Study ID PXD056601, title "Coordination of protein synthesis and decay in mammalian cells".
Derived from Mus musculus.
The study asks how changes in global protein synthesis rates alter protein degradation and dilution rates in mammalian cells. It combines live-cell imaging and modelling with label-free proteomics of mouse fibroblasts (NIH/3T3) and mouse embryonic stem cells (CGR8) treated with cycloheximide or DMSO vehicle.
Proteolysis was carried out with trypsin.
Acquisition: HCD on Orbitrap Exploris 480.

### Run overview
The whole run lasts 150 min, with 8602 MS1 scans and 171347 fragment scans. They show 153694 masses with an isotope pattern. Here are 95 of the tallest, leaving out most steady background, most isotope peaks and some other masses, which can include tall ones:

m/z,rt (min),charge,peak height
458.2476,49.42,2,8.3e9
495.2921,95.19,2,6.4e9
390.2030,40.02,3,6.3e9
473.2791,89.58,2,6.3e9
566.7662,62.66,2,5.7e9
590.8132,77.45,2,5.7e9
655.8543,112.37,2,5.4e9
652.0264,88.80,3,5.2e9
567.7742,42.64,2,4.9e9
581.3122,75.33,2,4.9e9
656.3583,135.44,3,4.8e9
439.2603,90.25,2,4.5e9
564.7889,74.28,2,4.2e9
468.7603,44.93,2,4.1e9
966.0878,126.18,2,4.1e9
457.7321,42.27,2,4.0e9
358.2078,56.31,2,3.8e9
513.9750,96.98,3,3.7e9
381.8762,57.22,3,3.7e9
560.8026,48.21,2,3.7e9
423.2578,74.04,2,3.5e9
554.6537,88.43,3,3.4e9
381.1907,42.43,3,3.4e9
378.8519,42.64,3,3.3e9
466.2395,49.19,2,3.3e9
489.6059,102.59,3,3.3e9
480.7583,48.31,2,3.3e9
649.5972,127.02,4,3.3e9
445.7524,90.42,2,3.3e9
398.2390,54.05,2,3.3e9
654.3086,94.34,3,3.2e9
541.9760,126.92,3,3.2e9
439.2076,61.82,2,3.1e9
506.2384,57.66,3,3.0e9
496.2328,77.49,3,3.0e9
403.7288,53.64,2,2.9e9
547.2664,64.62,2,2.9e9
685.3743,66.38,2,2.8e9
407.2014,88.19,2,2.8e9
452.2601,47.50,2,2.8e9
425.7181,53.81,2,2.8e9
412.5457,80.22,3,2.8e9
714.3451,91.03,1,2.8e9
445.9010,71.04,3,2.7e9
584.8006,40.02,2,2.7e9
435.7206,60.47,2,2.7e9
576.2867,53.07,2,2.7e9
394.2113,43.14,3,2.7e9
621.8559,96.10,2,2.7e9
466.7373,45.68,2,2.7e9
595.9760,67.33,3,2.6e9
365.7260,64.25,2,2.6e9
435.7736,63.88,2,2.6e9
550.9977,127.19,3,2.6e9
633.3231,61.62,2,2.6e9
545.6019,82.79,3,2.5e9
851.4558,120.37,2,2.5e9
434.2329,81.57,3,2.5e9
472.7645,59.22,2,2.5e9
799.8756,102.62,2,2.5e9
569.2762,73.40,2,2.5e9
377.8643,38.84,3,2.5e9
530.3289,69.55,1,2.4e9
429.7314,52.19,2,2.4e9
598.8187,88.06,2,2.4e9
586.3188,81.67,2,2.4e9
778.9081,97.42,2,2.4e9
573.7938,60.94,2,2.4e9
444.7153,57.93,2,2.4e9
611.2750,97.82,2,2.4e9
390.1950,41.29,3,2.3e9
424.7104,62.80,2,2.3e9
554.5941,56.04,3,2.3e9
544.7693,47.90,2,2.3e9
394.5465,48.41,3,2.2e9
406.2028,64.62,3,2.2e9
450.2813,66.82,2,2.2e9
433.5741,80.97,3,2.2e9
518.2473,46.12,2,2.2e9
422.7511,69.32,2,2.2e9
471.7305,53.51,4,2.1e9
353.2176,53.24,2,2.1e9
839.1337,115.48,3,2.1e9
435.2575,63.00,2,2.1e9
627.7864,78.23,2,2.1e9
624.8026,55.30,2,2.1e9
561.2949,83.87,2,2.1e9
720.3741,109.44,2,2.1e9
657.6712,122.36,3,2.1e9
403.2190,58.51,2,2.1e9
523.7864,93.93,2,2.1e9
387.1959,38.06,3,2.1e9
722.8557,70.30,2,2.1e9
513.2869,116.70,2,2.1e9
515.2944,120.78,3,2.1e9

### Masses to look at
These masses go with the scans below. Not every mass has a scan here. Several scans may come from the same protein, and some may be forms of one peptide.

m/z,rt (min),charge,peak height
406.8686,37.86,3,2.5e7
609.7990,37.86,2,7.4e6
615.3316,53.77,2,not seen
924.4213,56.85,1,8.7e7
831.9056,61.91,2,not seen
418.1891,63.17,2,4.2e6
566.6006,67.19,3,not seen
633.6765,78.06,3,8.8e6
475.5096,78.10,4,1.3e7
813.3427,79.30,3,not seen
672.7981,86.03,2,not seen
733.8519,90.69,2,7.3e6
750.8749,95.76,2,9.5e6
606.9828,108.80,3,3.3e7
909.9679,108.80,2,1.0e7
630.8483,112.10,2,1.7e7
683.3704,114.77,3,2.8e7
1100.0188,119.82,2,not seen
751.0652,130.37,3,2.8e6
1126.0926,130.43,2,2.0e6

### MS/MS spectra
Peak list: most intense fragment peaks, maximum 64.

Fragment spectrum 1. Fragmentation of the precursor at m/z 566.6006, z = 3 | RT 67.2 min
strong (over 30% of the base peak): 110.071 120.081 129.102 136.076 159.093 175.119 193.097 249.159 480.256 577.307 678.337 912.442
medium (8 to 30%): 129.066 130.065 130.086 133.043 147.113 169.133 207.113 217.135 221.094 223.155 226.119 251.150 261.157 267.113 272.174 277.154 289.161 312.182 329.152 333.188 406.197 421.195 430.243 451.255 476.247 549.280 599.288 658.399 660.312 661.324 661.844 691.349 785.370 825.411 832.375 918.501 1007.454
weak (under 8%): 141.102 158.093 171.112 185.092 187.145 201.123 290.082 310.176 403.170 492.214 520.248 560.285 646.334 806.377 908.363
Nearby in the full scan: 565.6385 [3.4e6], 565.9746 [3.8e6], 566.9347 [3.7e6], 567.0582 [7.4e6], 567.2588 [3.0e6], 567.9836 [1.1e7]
Peak identities: 175.119: y1, 333.188: y3, 480.256: y4, 577.307: y5, 289.161: y5++, 691.349: y6, 806.377: y7, 520.248: b5, 1007.454: b10, 158.093: y1-NH3, 560.285: y5-NH3, 660.312: b7-H2O, 169.133: a2, 110.071: immonium H, 120.081: immonium F
Best match: VPGHEASVDDNPFGTR (confidence 0.90)
From: Liprin-beta-1 (Ppfibp1, Q8C8U0)

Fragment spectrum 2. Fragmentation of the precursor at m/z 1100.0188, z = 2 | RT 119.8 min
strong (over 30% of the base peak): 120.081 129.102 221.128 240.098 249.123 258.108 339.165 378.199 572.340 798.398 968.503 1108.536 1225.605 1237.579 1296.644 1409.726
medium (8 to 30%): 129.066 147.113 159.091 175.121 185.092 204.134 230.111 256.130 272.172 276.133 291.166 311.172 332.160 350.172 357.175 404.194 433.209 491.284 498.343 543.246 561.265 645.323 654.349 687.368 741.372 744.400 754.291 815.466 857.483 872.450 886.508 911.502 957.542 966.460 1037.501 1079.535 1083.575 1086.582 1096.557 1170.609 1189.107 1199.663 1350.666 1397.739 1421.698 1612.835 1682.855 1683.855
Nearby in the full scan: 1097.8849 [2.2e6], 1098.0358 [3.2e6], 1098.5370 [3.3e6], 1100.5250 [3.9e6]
Peak identities: 147.113: y1, 204.134: y2, 291.166: y3, 378.199: y4, 491.284: y5, 654.349: y6, 741.372: y7, 798.398: y8, 968.503: y10, 1096.557: y11, 1225.605: y12, 1296.644: y13, 1409.726: y14, 258.108: b2, 357.175: b3, 129.102: y1-H2O, 1079.535: y11-NH3, 240.098: b2-H2O, 339.165: b3-H2O, 230.111: a2, 159.091: immonium W
Best match: EQVC(cam)SWLAEQGLGSYLSSGK (confidence 0.99)
From: Liprin-beta-1 (Ppfibp1, Q8C8U0)
Apparently also in the isolation window: TFTTQETITNAETAKEWFLEAAKDPSAVAK (3+, m/z 1100.22): 249.123: b2, 350.172: b3, 572.340: y6, 687.368: y7, 815.466: y8, 957.542: y10, 1086.582: y11, 1199.663: y12

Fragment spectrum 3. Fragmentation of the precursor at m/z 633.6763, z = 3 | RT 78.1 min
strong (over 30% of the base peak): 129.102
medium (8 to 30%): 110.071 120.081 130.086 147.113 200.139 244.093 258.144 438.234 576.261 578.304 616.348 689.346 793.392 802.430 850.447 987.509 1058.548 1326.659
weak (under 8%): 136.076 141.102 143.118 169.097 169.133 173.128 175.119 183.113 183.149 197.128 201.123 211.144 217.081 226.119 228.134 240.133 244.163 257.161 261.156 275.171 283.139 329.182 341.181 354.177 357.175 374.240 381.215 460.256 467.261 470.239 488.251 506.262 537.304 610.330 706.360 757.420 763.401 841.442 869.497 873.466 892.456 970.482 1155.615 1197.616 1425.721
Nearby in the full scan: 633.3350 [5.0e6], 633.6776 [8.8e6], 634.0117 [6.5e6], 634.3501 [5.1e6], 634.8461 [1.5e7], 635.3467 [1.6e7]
Peak identities: 147.113: y1, 275.171: y2, 374.240: y3, 757.420: y13++, 850.447: y15++, 200.139: b2, 257.161: b3, 763.401: b14++, 129.102: y1-H2O, 130.086: y1-NH3, 258.144: y2-NH3, 841.442: y15-H2O++, 183.113: b2-NH3, 240.133: b3-NH3, 120.081: b3-H2O++, 244.093: GEG internal, 357.175: EVQ internal
Best match: AKGEGIEVLDRDIEVQK (confidence 0.90)
From: Liprin-beta-1 (Ppfibp1, Q8C8U0)

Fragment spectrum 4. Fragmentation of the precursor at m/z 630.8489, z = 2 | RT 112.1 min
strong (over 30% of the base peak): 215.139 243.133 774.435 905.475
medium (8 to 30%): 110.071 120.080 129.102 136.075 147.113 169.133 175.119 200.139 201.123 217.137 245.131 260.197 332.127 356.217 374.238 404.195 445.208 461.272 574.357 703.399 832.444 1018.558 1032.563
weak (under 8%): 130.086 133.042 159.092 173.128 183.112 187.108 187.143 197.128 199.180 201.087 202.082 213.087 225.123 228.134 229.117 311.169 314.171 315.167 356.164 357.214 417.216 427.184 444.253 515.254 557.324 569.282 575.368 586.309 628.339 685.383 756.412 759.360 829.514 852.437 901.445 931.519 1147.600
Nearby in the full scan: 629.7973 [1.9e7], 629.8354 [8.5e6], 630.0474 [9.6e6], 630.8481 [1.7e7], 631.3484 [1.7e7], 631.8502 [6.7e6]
Peak identities: 147.113: y1, 260.197: y2, 374.238: y3, 461.272: y4, 574.357: y5, 703.399: y6, 774.435: y7, 905.475: y8, 1018.558: y9, 1147.600: y10, 243.133: b2, 356.217: b3, 129.102: y1-H2O, 130.086: y1-NH3, 357.214: y3-NH3, 557.324: y5-NH3, 685.383: y6-H2O, 225.123: b2-H2O, 215.139: a2, 173.128: IS-CO internal, 183.112: IS-H2O internal, 200.139: NL-CO internal, 201.087: AE internal, 201.123: IS internal, 202.082: SN internal, 217.137: LM-CO internal, 228.134: NL internal, 245.131: LM internal, 314.171: AEI internal, 315.167: ISN internal, 332.127: MAE internal, 445.208: ELMA internal
Best match: LELMAEISNLK (confidence 0.99)
From: Liprin-beta-1 (Ppfibp1, Q8C8U0)

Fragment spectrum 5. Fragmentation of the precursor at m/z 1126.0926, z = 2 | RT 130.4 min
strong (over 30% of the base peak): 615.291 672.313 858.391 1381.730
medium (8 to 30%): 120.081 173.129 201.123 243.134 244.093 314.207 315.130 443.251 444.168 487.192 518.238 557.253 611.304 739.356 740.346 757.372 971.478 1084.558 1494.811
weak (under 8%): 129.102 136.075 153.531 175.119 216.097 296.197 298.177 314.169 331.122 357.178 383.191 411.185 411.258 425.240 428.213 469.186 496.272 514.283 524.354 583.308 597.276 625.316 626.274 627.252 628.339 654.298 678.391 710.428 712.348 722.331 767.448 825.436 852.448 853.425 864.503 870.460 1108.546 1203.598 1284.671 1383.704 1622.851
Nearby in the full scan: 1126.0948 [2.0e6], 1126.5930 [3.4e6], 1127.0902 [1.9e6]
Peak identities: 518.238: y5, 615.291: y6, 672.313: y7, 858.391: y8, 971.478: y9, 1084.558: y10, 1284.671: y12, 1381.730: y13, 1494.811: y14, 201.123: b2, 314.207: b3, 443.251: b4, 514.283: b5, 757.372: b7, 870.460: b8, 129.102: y1-H2O, 296.197: b3-H2O, 425.240: b4-H2O, 496.272: b5-H2O, 611.304: b6-NH3, 739.356: b7-H2O, 740.346: b7-NH3, 852.448: b8-H2O, 853.425: b8-NH3, 173.129: a2, 216.097: NE-CO internal, 243.134: LE internal, 244.093: NE internal, 298.177: IPS internal, 314.169: LEA internal, 315.130: EAN internal, 357.178: NEI internal, 411.258: IPSL internal, 428.213: LEAN internal, 469.186: PPGC(cam)G internal
Best match: SLLEANEIPSLILWGPPGC(cam)GK (confidence 0.99)
From: ATPase WRNIP1 (Wrnip1, Q91XU0)

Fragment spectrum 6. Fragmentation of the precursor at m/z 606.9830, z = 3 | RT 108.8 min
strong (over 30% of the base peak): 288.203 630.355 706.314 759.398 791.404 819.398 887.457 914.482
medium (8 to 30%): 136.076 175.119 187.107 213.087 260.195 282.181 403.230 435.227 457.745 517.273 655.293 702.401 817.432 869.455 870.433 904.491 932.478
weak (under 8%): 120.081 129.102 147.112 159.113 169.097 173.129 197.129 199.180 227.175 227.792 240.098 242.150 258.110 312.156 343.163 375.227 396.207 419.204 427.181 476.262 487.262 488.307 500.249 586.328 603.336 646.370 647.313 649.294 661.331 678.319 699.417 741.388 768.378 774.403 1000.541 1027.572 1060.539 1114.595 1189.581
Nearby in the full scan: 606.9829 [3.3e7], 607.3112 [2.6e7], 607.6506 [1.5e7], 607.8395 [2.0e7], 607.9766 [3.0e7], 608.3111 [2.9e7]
Peak identities: 175.119: y1, 288.203: y2, 403.230: y3, 517.273: y4, 630.355: y5, 759.398: y6, 887.457: y7, 1000.541: y8, 419.204: b3, 649.294: b5, 706.314: b6, 819.398: b7, 932.478: b8, 1060.539: b9, 1189.581: b10, 500.249: y4-NH3, 741.388: y6-H2O, 870.433: y7-NH3, 435.227: y7-H2O++, 678.319: a6, 791.404: a7, 904.491: a8, 199.180: LI-CO internal, 227.175: LI internal, 240.098: QE-H2O internal, 242.150: IQ internal, 258.110: QE internal, 343.163: IND internal, 120.081: immonium F
Best match: FRDTEGLIQEINDLR (confidence 0.99)
From: Liprin-beta-1 (Ppfibp1, Q8C8U0)
Apparently also in the isolation window: VSLPDVDLDLK (2+, m/z 607.34): 147.112: y1, 187.107: b2, 260.195: y2, 488.307: y4, 603.336: y5, 702.401: y6, 817.432: y7, 914.482: y8, 1027.572: y9, 1114.595: y10

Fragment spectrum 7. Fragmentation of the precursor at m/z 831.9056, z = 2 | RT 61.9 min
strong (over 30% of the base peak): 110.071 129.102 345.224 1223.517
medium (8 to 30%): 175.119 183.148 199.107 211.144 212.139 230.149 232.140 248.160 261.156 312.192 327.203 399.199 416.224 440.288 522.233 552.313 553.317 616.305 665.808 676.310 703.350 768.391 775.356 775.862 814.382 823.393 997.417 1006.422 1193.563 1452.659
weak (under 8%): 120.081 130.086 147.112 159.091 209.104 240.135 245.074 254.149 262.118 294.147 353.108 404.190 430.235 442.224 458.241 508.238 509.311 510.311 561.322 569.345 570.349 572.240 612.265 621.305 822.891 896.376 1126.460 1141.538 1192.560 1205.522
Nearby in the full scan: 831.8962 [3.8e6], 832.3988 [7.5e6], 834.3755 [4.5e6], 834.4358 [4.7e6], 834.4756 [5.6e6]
Peak identities: 175.119: y1, 232.140: y2, 404.190: y4, 896.376: y8, 997.417: y9, 1126.460: y10, 1223.517: y11, 612.265: y11++, 676.310: y12++, 1452.659: y13, 775.356: y14++, 211.144: b2, 312.192: b3, 440.288: b4, 1205.522: y11-H2O, 621.305: b11-H2O++, 183.148: a2, 822.891: p-H2O++, 823.393: p-NH3++, 327.203: PTK internal, 120.081: immonium F, 775.862: y14++ isotope
Best match: LPTKPETSFEEGDGR (confidence 0.90)
From: Liprin-beta-1 (Ppfibp1, Q8C8U0)

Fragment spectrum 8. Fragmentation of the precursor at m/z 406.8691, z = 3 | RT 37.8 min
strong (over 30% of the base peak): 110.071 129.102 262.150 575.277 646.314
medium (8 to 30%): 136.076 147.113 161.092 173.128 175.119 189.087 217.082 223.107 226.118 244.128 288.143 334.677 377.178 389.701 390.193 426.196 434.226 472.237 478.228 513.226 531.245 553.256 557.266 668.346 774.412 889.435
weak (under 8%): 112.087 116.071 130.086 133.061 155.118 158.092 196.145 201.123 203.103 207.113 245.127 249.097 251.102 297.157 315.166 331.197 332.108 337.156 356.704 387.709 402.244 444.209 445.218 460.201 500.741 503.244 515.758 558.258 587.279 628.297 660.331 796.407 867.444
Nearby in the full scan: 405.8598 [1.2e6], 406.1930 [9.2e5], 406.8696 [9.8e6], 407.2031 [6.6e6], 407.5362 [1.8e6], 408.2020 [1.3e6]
Peak identities: 175.119: y1, 262.150: y2, 377.178: y3, 478.228: y4, 575.277: y5, 288.143: y5++, 646.314: y6, 774.412: y7, 387.709: y7++, 889.435: y8, 445.218: y8++, 553.256: y10++, 201.123: b2, 158.092: y1-NH3, 245.127: y2-NH3, 557.266: y5-H2O, 500.741: y9-H2O++, 173.128: a2, 189.087: SE-CO internal, 217.082: SE internal, 244.128: DK internal, 315.166: DKA internal, 332.108: SED internal, 444.209: EDKA internal, 460.201: SEDK internal, 112.087: immonium R-NH3
Best match: LSEDKAPTDSR (confidence 0.99)
From: a variant or close relative of Liprin-beta-1 (Ppfibp1, Q8C8U0)

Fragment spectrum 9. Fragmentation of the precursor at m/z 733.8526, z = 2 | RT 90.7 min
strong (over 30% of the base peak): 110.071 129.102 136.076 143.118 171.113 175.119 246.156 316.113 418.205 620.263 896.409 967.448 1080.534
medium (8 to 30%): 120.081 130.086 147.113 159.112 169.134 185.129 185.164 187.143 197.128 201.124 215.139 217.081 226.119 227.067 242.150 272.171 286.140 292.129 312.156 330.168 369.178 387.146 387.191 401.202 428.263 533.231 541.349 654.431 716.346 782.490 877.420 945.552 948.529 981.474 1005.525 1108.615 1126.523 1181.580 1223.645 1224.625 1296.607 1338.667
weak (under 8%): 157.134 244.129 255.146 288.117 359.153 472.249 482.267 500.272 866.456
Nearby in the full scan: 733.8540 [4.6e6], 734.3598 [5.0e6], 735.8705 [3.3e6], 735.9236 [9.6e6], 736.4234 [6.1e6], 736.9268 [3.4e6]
Peak identities: 175.119: y1, 246.156: y2, 418.205: y4, 533.231: y5, 620.263: y6, 896.409: y8, 967.448: y9, 1080.534: y10, 1181.580: y11, 1296.607: y12, 171.113: b2, 286.140: b3, 387.191: b4, 500.272: b5, 369.178: b4-H2O, 143.118: a2, 157.134: LA-CO internal, 185.129: LA internal, 187.143: TL-CO internal, 197.128: TL-H2O internal, 201.124: LS internal, 215.139: TL internal, 217.081: DT internal, 312.156: DTL-H2O internal, 330.168: DTL internal, 401.202: DTLA internal, 136.076: immonium Y
Best match: AVDTLAYLSDGDAR (confidence 0.90)
From: ATPase WRNIP1 (Wrnip1, Q91XU0)

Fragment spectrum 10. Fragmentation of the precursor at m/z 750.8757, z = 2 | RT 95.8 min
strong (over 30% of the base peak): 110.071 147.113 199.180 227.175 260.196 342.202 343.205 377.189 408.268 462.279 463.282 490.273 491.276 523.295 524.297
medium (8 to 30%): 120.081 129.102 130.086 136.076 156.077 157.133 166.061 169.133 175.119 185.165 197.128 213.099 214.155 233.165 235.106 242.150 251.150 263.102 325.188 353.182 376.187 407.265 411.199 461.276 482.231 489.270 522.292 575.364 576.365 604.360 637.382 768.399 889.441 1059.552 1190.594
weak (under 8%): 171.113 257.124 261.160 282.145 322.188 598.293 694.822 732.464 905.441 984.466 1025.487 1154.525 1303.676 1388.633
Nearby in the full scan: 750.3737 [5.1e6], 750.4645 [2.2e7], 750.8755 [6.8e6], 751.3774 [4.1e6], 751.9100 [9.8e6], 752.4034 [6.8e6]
Peak identities: 156.077: y1, 257.124: y2, 598.293: y5, 768.399: y7, 984.466: y9, 242.150: b2, 376.187: y7-NH3++, 282.145: b3-NH3, 353.182: b4-NH3, 214.155: a2, 110.071: immonium H, 120.081: immonium F
Best match: QIGAFSEGINNLTH (confidence 0.70)
From: Liprin-beta-1 (Ppfibp1, Q8C8U0), if the peptide is right

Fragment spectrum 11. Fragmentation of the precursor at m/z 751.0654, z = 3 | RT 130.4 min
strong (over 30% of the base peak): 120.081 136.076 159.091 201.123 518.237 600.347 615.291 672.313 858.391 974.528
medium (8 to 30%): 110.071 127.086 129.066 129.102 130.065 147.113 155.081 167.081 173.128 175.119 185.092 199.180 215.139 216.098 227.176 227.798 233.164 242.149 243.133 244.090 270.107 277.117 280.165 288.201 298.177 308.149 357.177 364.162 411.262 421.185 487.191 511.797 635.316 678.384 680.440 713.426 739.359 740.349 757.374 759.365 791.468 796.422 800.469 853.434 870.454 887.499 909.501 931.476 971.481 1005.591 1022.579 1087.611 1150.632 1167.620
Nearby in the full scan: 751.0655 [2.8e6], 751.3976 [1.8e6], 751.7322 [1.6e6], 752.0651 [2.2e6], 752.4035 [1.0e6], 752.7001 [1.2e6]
Same neutral mass as scan 5, in a different charge state and at about the same time. The peaks in common include scan 5's b2, b7, b8, y5, y6, y7, y8 and y9.
Peak identities: 147.113: y1, 364.162: y3, 421.185: y4, 518.237: y5, 615.291: y6, 308.149: y6++, 672.313: y7, 858.391: y8, 971.481: y9, 201.123: b2, 757.374: b7, 870.454: b8, 1167.620: b11, 129.102: y1-H2O, 739.359: b7-H2O, 740.349: b7-NH3, 853.434: b8-NH3, 173.128: a2, 127.086: GP-CO internal, 155.081: GP internal, 167.081: PS-H2O internal, 185.092: PS internal, 199.180: LL-CO internal, 215.139: LE-CO internal, 227.176: LL internal, 243.133: LE internal, 280.165: IPS-H2O internal, 298.177: IPS internal, 357.177: NEI internal, 411.262: IPSL internal, 159.091: immonium W
Best match: SLLEANEIPSLILWGPPGC(cam)GK (confidence 0.99)
From: ATPase WRNIP1 (Wrnip1, Q91XU0)

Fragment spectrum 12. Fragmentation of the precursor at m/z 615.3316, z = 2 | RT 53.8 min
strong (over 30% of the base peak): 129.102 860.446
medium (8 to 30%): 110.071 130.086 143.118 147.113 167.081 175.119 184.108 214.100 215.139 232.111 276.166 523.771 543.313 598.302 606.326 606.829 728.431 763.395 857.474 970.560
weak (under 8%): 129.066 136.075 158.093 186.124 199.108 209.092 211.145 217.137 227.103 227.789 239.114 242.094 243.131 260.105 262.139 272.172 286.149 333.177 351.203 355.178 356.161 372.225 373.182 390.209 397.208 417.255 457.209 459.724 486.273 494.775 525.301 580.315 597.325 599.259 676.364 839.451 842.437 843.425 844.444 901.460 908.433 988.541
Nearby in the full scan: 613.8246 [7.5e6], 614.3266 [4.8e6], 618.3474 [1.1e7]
Peak identities: 147.113: y1, 262.139: y2, 333.177: y3, 543.313: y5, 728.431: y7, 857.474: y8, 970.560: y9, 260.105: b2, 129.102: y1-H2O, 130.086: y1-NH3, 525.301: y5-H2O, 242.094: b2-H2O, 355.178: b3-H2O, 356.161: b3-NH3, 232.111: a2, 606.326: p-H2O++, 397.208: PLAD internal
Best match: QMLEGKPLADK (confidence 0.99)
From: ATPase WRNIP1 (Wrnip1, Q91XU0)

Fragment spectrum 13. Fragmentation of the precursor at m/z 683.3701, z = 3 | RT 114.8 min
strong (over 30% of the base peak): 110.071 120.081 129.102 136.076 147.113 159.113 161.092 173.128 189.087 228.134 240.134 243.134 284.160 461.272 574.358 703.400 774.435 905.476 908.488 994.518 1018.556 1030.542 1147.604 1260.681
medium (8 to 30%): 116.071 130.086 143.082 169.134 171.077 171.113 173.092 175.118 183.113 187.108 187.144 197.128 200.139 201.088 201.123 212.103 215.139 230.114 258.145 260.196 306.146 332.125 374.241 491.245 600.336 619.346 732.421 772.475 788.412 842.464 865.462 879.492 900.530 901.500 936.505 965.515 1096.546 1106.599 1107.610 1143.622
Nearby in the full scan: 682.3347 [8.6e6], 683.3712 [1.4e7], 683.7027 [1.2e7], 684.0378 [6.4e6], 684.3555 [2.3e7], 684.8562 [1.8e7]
Relative to scan 4, this peptide measures about 787.41 Da heavier. Recurring here: that scan's y3, y4, y5, y6, y7, y8, y9 and y10. Moved by the same mass: scan 4's b2 to 1030.542 (b9 here), b3 to 1143.622 (b10 here).
Peak identities: 147.113: y1, 260.196: y2, 374.241: y3, 461.272: y4, 574.358: y5, 703.400: y6, 774.435: y7, 905.476: y8, 1018.556: y9, 1147.604: y10, 1260.681: y11, 189.087: b2, 788.412: b7, 901.500: b8, 1030.542: b9, 1143.622: b10, 129.102: y1-H2O, 130.086: y1-NH3, 865.462: y15-NH3++, 965.515: y17-NH3++, 171.077: b2-H2O, 284.160: b3-H2O, 161.092: a2, 173.092: AE-CO internal, 173.128: SL-CO internal, 183.113: SL-H2O internal, 200.139: NL-CO internal, 201.088: AE internal, 201.123: SL internal, 212.103: TQ-H2O internal, 215.139: LE-CO internal, 228.134: NL internal, 230.114: TQ internal, 243.134: LE internal, 332.125: MAE internal
Best match: TSLETQKLELMAEISNLK (confidence 0.99)
From: Liprin-beta-1 (Ppfibp1, Q8C8U0)
Apparently also in the isolation window: GSLLDFLKGETGK (2+, m/z 682.87): 258.145: b3, 491.245: y5, 732.421: y7, 879.492: y8, 994.518: y9, 1107.610: y10

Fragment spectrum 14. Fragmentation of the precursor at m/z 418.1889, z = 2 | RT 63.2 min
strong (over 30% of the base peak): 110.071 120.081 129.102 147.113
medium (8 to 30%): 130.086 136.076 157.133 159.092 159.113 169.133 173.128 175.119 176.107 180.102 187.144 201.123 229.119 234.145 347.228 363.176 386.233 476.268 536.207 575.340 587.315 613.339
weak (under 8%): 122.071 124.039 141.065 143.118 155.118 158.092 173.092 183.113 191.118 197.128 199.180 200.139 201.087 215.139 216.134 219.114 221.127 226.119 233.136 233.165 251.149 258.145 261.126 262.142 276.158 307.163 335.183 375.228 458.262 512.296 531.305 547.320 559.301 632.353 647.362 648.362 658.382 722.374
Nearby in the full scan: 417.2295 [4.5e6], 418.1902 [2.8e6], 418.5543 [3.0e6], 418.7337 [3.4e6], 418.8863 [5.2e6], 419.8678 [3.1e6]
Peak identities: nothing assigned
Best match: no reliable match

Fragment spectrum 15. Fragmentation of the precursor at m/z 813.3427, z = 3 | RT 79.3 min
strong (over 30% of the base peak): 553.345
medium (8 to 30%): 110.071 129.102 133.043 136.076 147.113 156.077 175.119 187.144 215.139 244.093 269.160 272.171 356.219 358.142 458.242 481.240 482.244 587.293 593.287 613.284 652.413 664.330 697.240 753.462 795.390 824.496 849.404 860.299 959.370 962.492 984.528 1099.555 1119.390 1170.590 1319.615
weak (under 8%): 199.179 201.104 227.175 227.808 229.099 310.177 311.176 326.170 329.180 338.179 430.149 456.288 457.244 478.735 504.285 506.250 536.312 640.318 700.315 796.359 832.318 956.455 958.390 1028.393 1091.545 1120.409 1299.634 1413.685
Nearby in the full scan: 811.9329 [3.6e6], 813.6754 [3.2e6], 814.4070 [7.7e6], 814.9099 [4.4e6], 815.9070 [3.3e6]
Peak identities: 147.113: y1, 506.250: y5, 593.287: y6, 664.330: y7, 849.404: y9, 962.492: y10, 1091.545: y11, 1319.615: y13, 697.240: b6, 860.299: b7, 959.370: b8, 1119.390: b9, 129.102: y1-H2O, 958.390: b17-NH3++, 358.142: PME internal, 110.071: immonium H, 133.043: immonium C(cam), 136.076: immonium Y
Best match: HEDGEEYVC(cam)PMELGQASGSSQK (confidence 0.99)
From: Liprin-beta-1 (Ppfibp1, Q8C8U0)

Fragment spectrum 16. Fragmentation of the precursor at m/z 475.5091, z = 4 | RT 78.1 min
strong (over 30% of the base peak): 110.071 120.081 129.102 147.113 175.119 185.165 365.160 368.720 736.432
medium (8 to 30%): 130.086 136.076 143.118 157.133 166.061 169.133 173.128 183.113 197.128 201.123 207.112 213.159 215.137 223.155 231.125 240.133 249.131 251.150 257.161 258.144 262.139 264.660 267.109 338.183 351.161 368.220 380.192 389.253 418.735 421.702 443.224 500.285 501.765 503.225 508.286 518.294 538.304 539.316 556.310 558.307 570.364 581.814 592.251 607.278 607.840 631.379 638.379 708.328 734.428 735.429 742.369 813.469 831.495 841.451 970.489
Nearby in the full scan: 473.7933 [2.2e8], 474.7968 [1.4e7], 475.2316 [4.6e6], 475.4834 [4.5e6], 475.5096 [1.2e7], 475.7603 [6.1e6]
Peak identities: 147.113: y1, 501.765: y8++, 558.307: y9++, 607.840: y10++, 257.161: b3, 443.224: b5, 556.310: b6, 129.102: y1-H2O, 130.086: y1-NH3, 258.144: y2-NH3, 183.113: b2-NH3, 240.133: b3-NH3, 120.081: b3-H2O++
Best match: AKGEGIEVLDRDIEVQK (confidence 0.90)
From: Liprin-beta-1 (Ppfibp1, Q8C8U0)

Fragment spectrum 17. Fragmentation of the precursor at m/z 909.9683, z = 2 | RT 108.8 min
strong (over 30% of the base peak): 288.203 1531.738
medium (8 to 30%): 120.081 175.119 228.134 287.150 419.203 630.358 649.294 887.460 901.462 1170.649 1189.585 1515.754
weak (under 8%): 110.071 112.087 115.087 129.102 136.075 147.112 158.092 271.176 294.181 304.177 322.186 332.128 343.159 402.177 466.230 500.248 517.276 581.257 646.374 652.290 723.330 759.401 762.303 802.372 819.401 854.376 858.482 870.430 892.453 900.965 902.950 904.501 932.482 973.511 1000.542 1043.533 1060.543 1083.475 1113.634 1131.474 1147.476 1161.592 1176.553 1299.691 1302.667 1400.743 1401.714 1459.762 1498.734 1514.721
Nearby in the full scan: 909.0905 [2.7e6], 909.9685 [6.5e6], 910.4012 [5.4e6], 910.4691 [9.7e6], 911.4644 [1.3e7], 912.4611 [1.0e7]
The same neutral mass as scan 6, in a different charge state and at about the same time. Recurring here: that scan's b10, y1, y2, y4, y5, y6, y7 and y8.
Peak identities: 175.119: y1, 288.203: y2, 517.276: y4, 630.358: y5, 759.401: y6, 887.460: y7, 1000.542: y8, 1113.634: y9, 1170.649: y10, 1299.691: y11, 1400.743: y12, 1515.754: y13, 304.177: b2, 419.203: b3, 649.294: b5, 819.401: b7, 932.482: b8, 1060.543: b9, 1189.585: b10, 1302.667: b11, 1531.738: b13, 158.092: y1-NH3, 271.176: y2-NH3, 500.248: y4-NH3, 870.430: y7-NH3, 1498.734: y13-NH3, 287.150: b2-NH3, 402.177: b3-NH3, 802.372: b7-NH3, 1514.721: b13-NH3, 1161.592: a10, 900.965: p-H2O++, 901.462: p-NH3++, 343.159: IND internal, 112.087: immonium R-NH3, 120.081: immonium F
Best match: FRDTEGLIQEINDLR (confidence 0.99)
From: Liprin-beta-1 (Ppfibp1, Q8C8U0)
Apparently also in the isolation window: LNM(ox)EAINYMAADGDFK (2+, m/z 909.90): 147.112: y1, 228.134: b2, 294.181: y2, 466.230: y4, 581.257: y5, 652.290: y6, 723.330: y7, 854.376: y8, 1131.474: y10

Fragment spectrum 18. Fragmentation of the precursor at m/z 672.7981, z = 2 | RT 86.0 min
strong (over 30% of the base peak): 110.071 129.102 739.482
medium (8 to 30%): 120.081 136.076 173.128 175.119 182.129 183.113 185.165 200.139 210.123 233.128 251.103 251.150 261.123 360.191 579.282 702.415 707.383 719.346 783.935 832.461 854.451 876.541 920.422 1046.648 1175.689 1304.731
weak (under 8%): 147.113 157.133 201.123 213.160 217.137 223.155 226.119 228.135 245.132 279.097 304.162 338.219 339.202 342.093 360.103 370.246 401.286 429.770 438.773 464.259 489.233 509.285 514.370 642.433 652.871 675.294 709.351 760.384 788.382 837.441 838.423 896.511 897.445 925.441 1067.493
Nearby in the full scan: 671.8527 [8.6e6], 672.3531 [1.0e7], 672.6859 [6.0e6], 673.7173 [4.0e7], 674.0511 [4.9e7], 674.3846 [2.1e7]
Peak identities: 175.119: y1, 464.259: y4, 579.282: y5, 707.383: y6, 854.451: y7, 360.103: b3, 342.093: b3-H2O, 120.081: immonium F
Best match: EDDMFKDFAAR (confidence 0.90)
From: Liprin-beta-1 (Ppfibp1, Q8C8U0)
Apparently also in the isolation window: QVKPYVEEGLHPQIIIR (3+, m/z 673.72): 228.135: b2, 401.286: y3, 514.370: y4, 642.433: y5, 739.482: y6, 876.541: y7, 1046.648: y9, 1175.689: y10, 1304.731: y11

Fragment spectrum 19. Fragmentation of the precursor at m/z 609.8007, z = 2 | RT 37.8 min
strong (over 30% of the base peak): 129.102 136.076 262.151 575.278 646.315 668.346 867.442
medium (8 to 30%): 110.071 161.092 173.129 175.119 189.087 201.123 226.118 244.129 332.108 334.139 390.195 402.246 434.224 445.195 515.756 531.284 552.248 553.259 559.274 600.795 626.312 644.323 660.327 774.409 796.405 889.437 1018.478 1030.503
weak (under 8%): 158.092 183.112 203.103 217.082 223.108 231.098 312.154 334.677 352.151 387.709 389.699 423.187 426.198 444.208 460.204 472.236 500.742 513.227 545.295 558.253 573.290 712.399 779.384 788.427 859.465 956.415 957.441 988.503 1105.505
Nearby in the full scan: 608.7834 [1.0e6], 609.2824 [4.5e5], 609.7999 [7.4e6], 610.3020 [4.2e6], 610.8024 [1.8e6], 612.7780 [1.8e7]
Same neutral mass as scan 8, in a different charge state and at about the same time. Recurring here: scan 8's y1, y2, y5, y6, y7, y7++, y8 and y10++.
Peak identities: 175.119: y1, 262.151: y2, 575.278: y5, 646.315: y6, 774.409: y7, 387.709: y7++, 889.437: y8, 1018.478: y9, 1105.505: y10, 553.259: y10++, 201.123: b2, 445.195: b4, 573.290: b5, 644.323: b6, 158.092: y1-NH3, 558.253: y5-NH3, 500.742: y9-H2O++, 183.112: b2-H2O, 312.154: b3-H2O, 626.312: b6-H2O, 173.129: a2, 545.295: a5, 600.795: p-H2O++, 189.087: SE-CO internal, 217.082: SE internal, 244.129: DK internal, 332.108: SED internal, 444.208: EDKA internal, 460.204: SEDK internal
Best match: LSEDKAPTDSR (confidence 0.99)
From: a variant or close relative of Liprin-beta-1 (Ppfibp1, Q8C8U0)

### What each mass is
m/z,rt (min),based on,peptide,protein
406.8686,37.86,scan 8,LSEDKAPTDSR,a variant or close relative of Ppfibp1
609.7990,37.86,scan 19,LSEDKAPTDSR,a variant or close relative of Ppfibp1
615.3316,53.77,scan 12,QMLEGKPLADK,Wrnip1
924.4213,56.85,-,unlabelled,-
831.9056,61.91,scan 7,LPTKPETSFEEGDGR,Ppfibp1
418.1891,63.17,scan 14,unlabelled,-
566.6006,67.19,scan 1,VPGHEASVDDNPFGTR,Ppfibp1
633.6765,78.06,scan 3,AKGEGIEVLDRDIEVQK,Ppfibp1
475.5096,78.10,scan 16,AKGEGIEVLDRDIEVQK,Ppfibp1
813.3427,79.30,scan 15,HEDGEEYVC(cam)PMELGQASGSSQK,Ppfibp1
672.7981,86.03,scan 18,EDDMFKDFAAR,Ppfibp1
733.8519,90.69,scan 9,AVDTLAYLSDGDAR,Wrnip1
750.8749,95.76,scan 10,QIGAFSEGINNLTH (uncertain),"Ppfibp1, if the peptide is right"
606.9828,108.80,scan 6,FRDTEGLIQEINDLR,Ppfibp1
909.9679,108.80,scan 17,FRDTEGLIQEINDLR,Ppfibp1
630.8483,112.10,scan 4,LELMAEISNLK,Ppfibp1
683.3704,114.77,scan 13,TSLETQKLELMAEISNLK,Ppfibp1
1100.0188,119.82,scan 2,EQVC(cam)SWLAEQGLGSYLSSGK,Ppfibp1
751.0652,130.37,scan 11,SLLEANEIPSLILWGPPGC(cam)GK,Wrnip1
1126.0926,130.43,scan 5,SLLEANEIPSLILWGPPGC(cam)GK,Wrnip1

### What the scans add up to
- Scans 1, 2, 3, 4, 6, 7, 8, 13, 15, 16, 17, 18 and 19: 10 peptides of Liprin-beta-1 (Ppfibp1, Q8C8U0) or of its close relatives. Scan 10 may belong here too.
- Scans 5, 9, 11 and 12: 3 peptides of ATPase WRNIP1 (Wrnip1, Q91XU0). These scans cover residues 215-225, 249-269 and 423-436 of its 660 residues.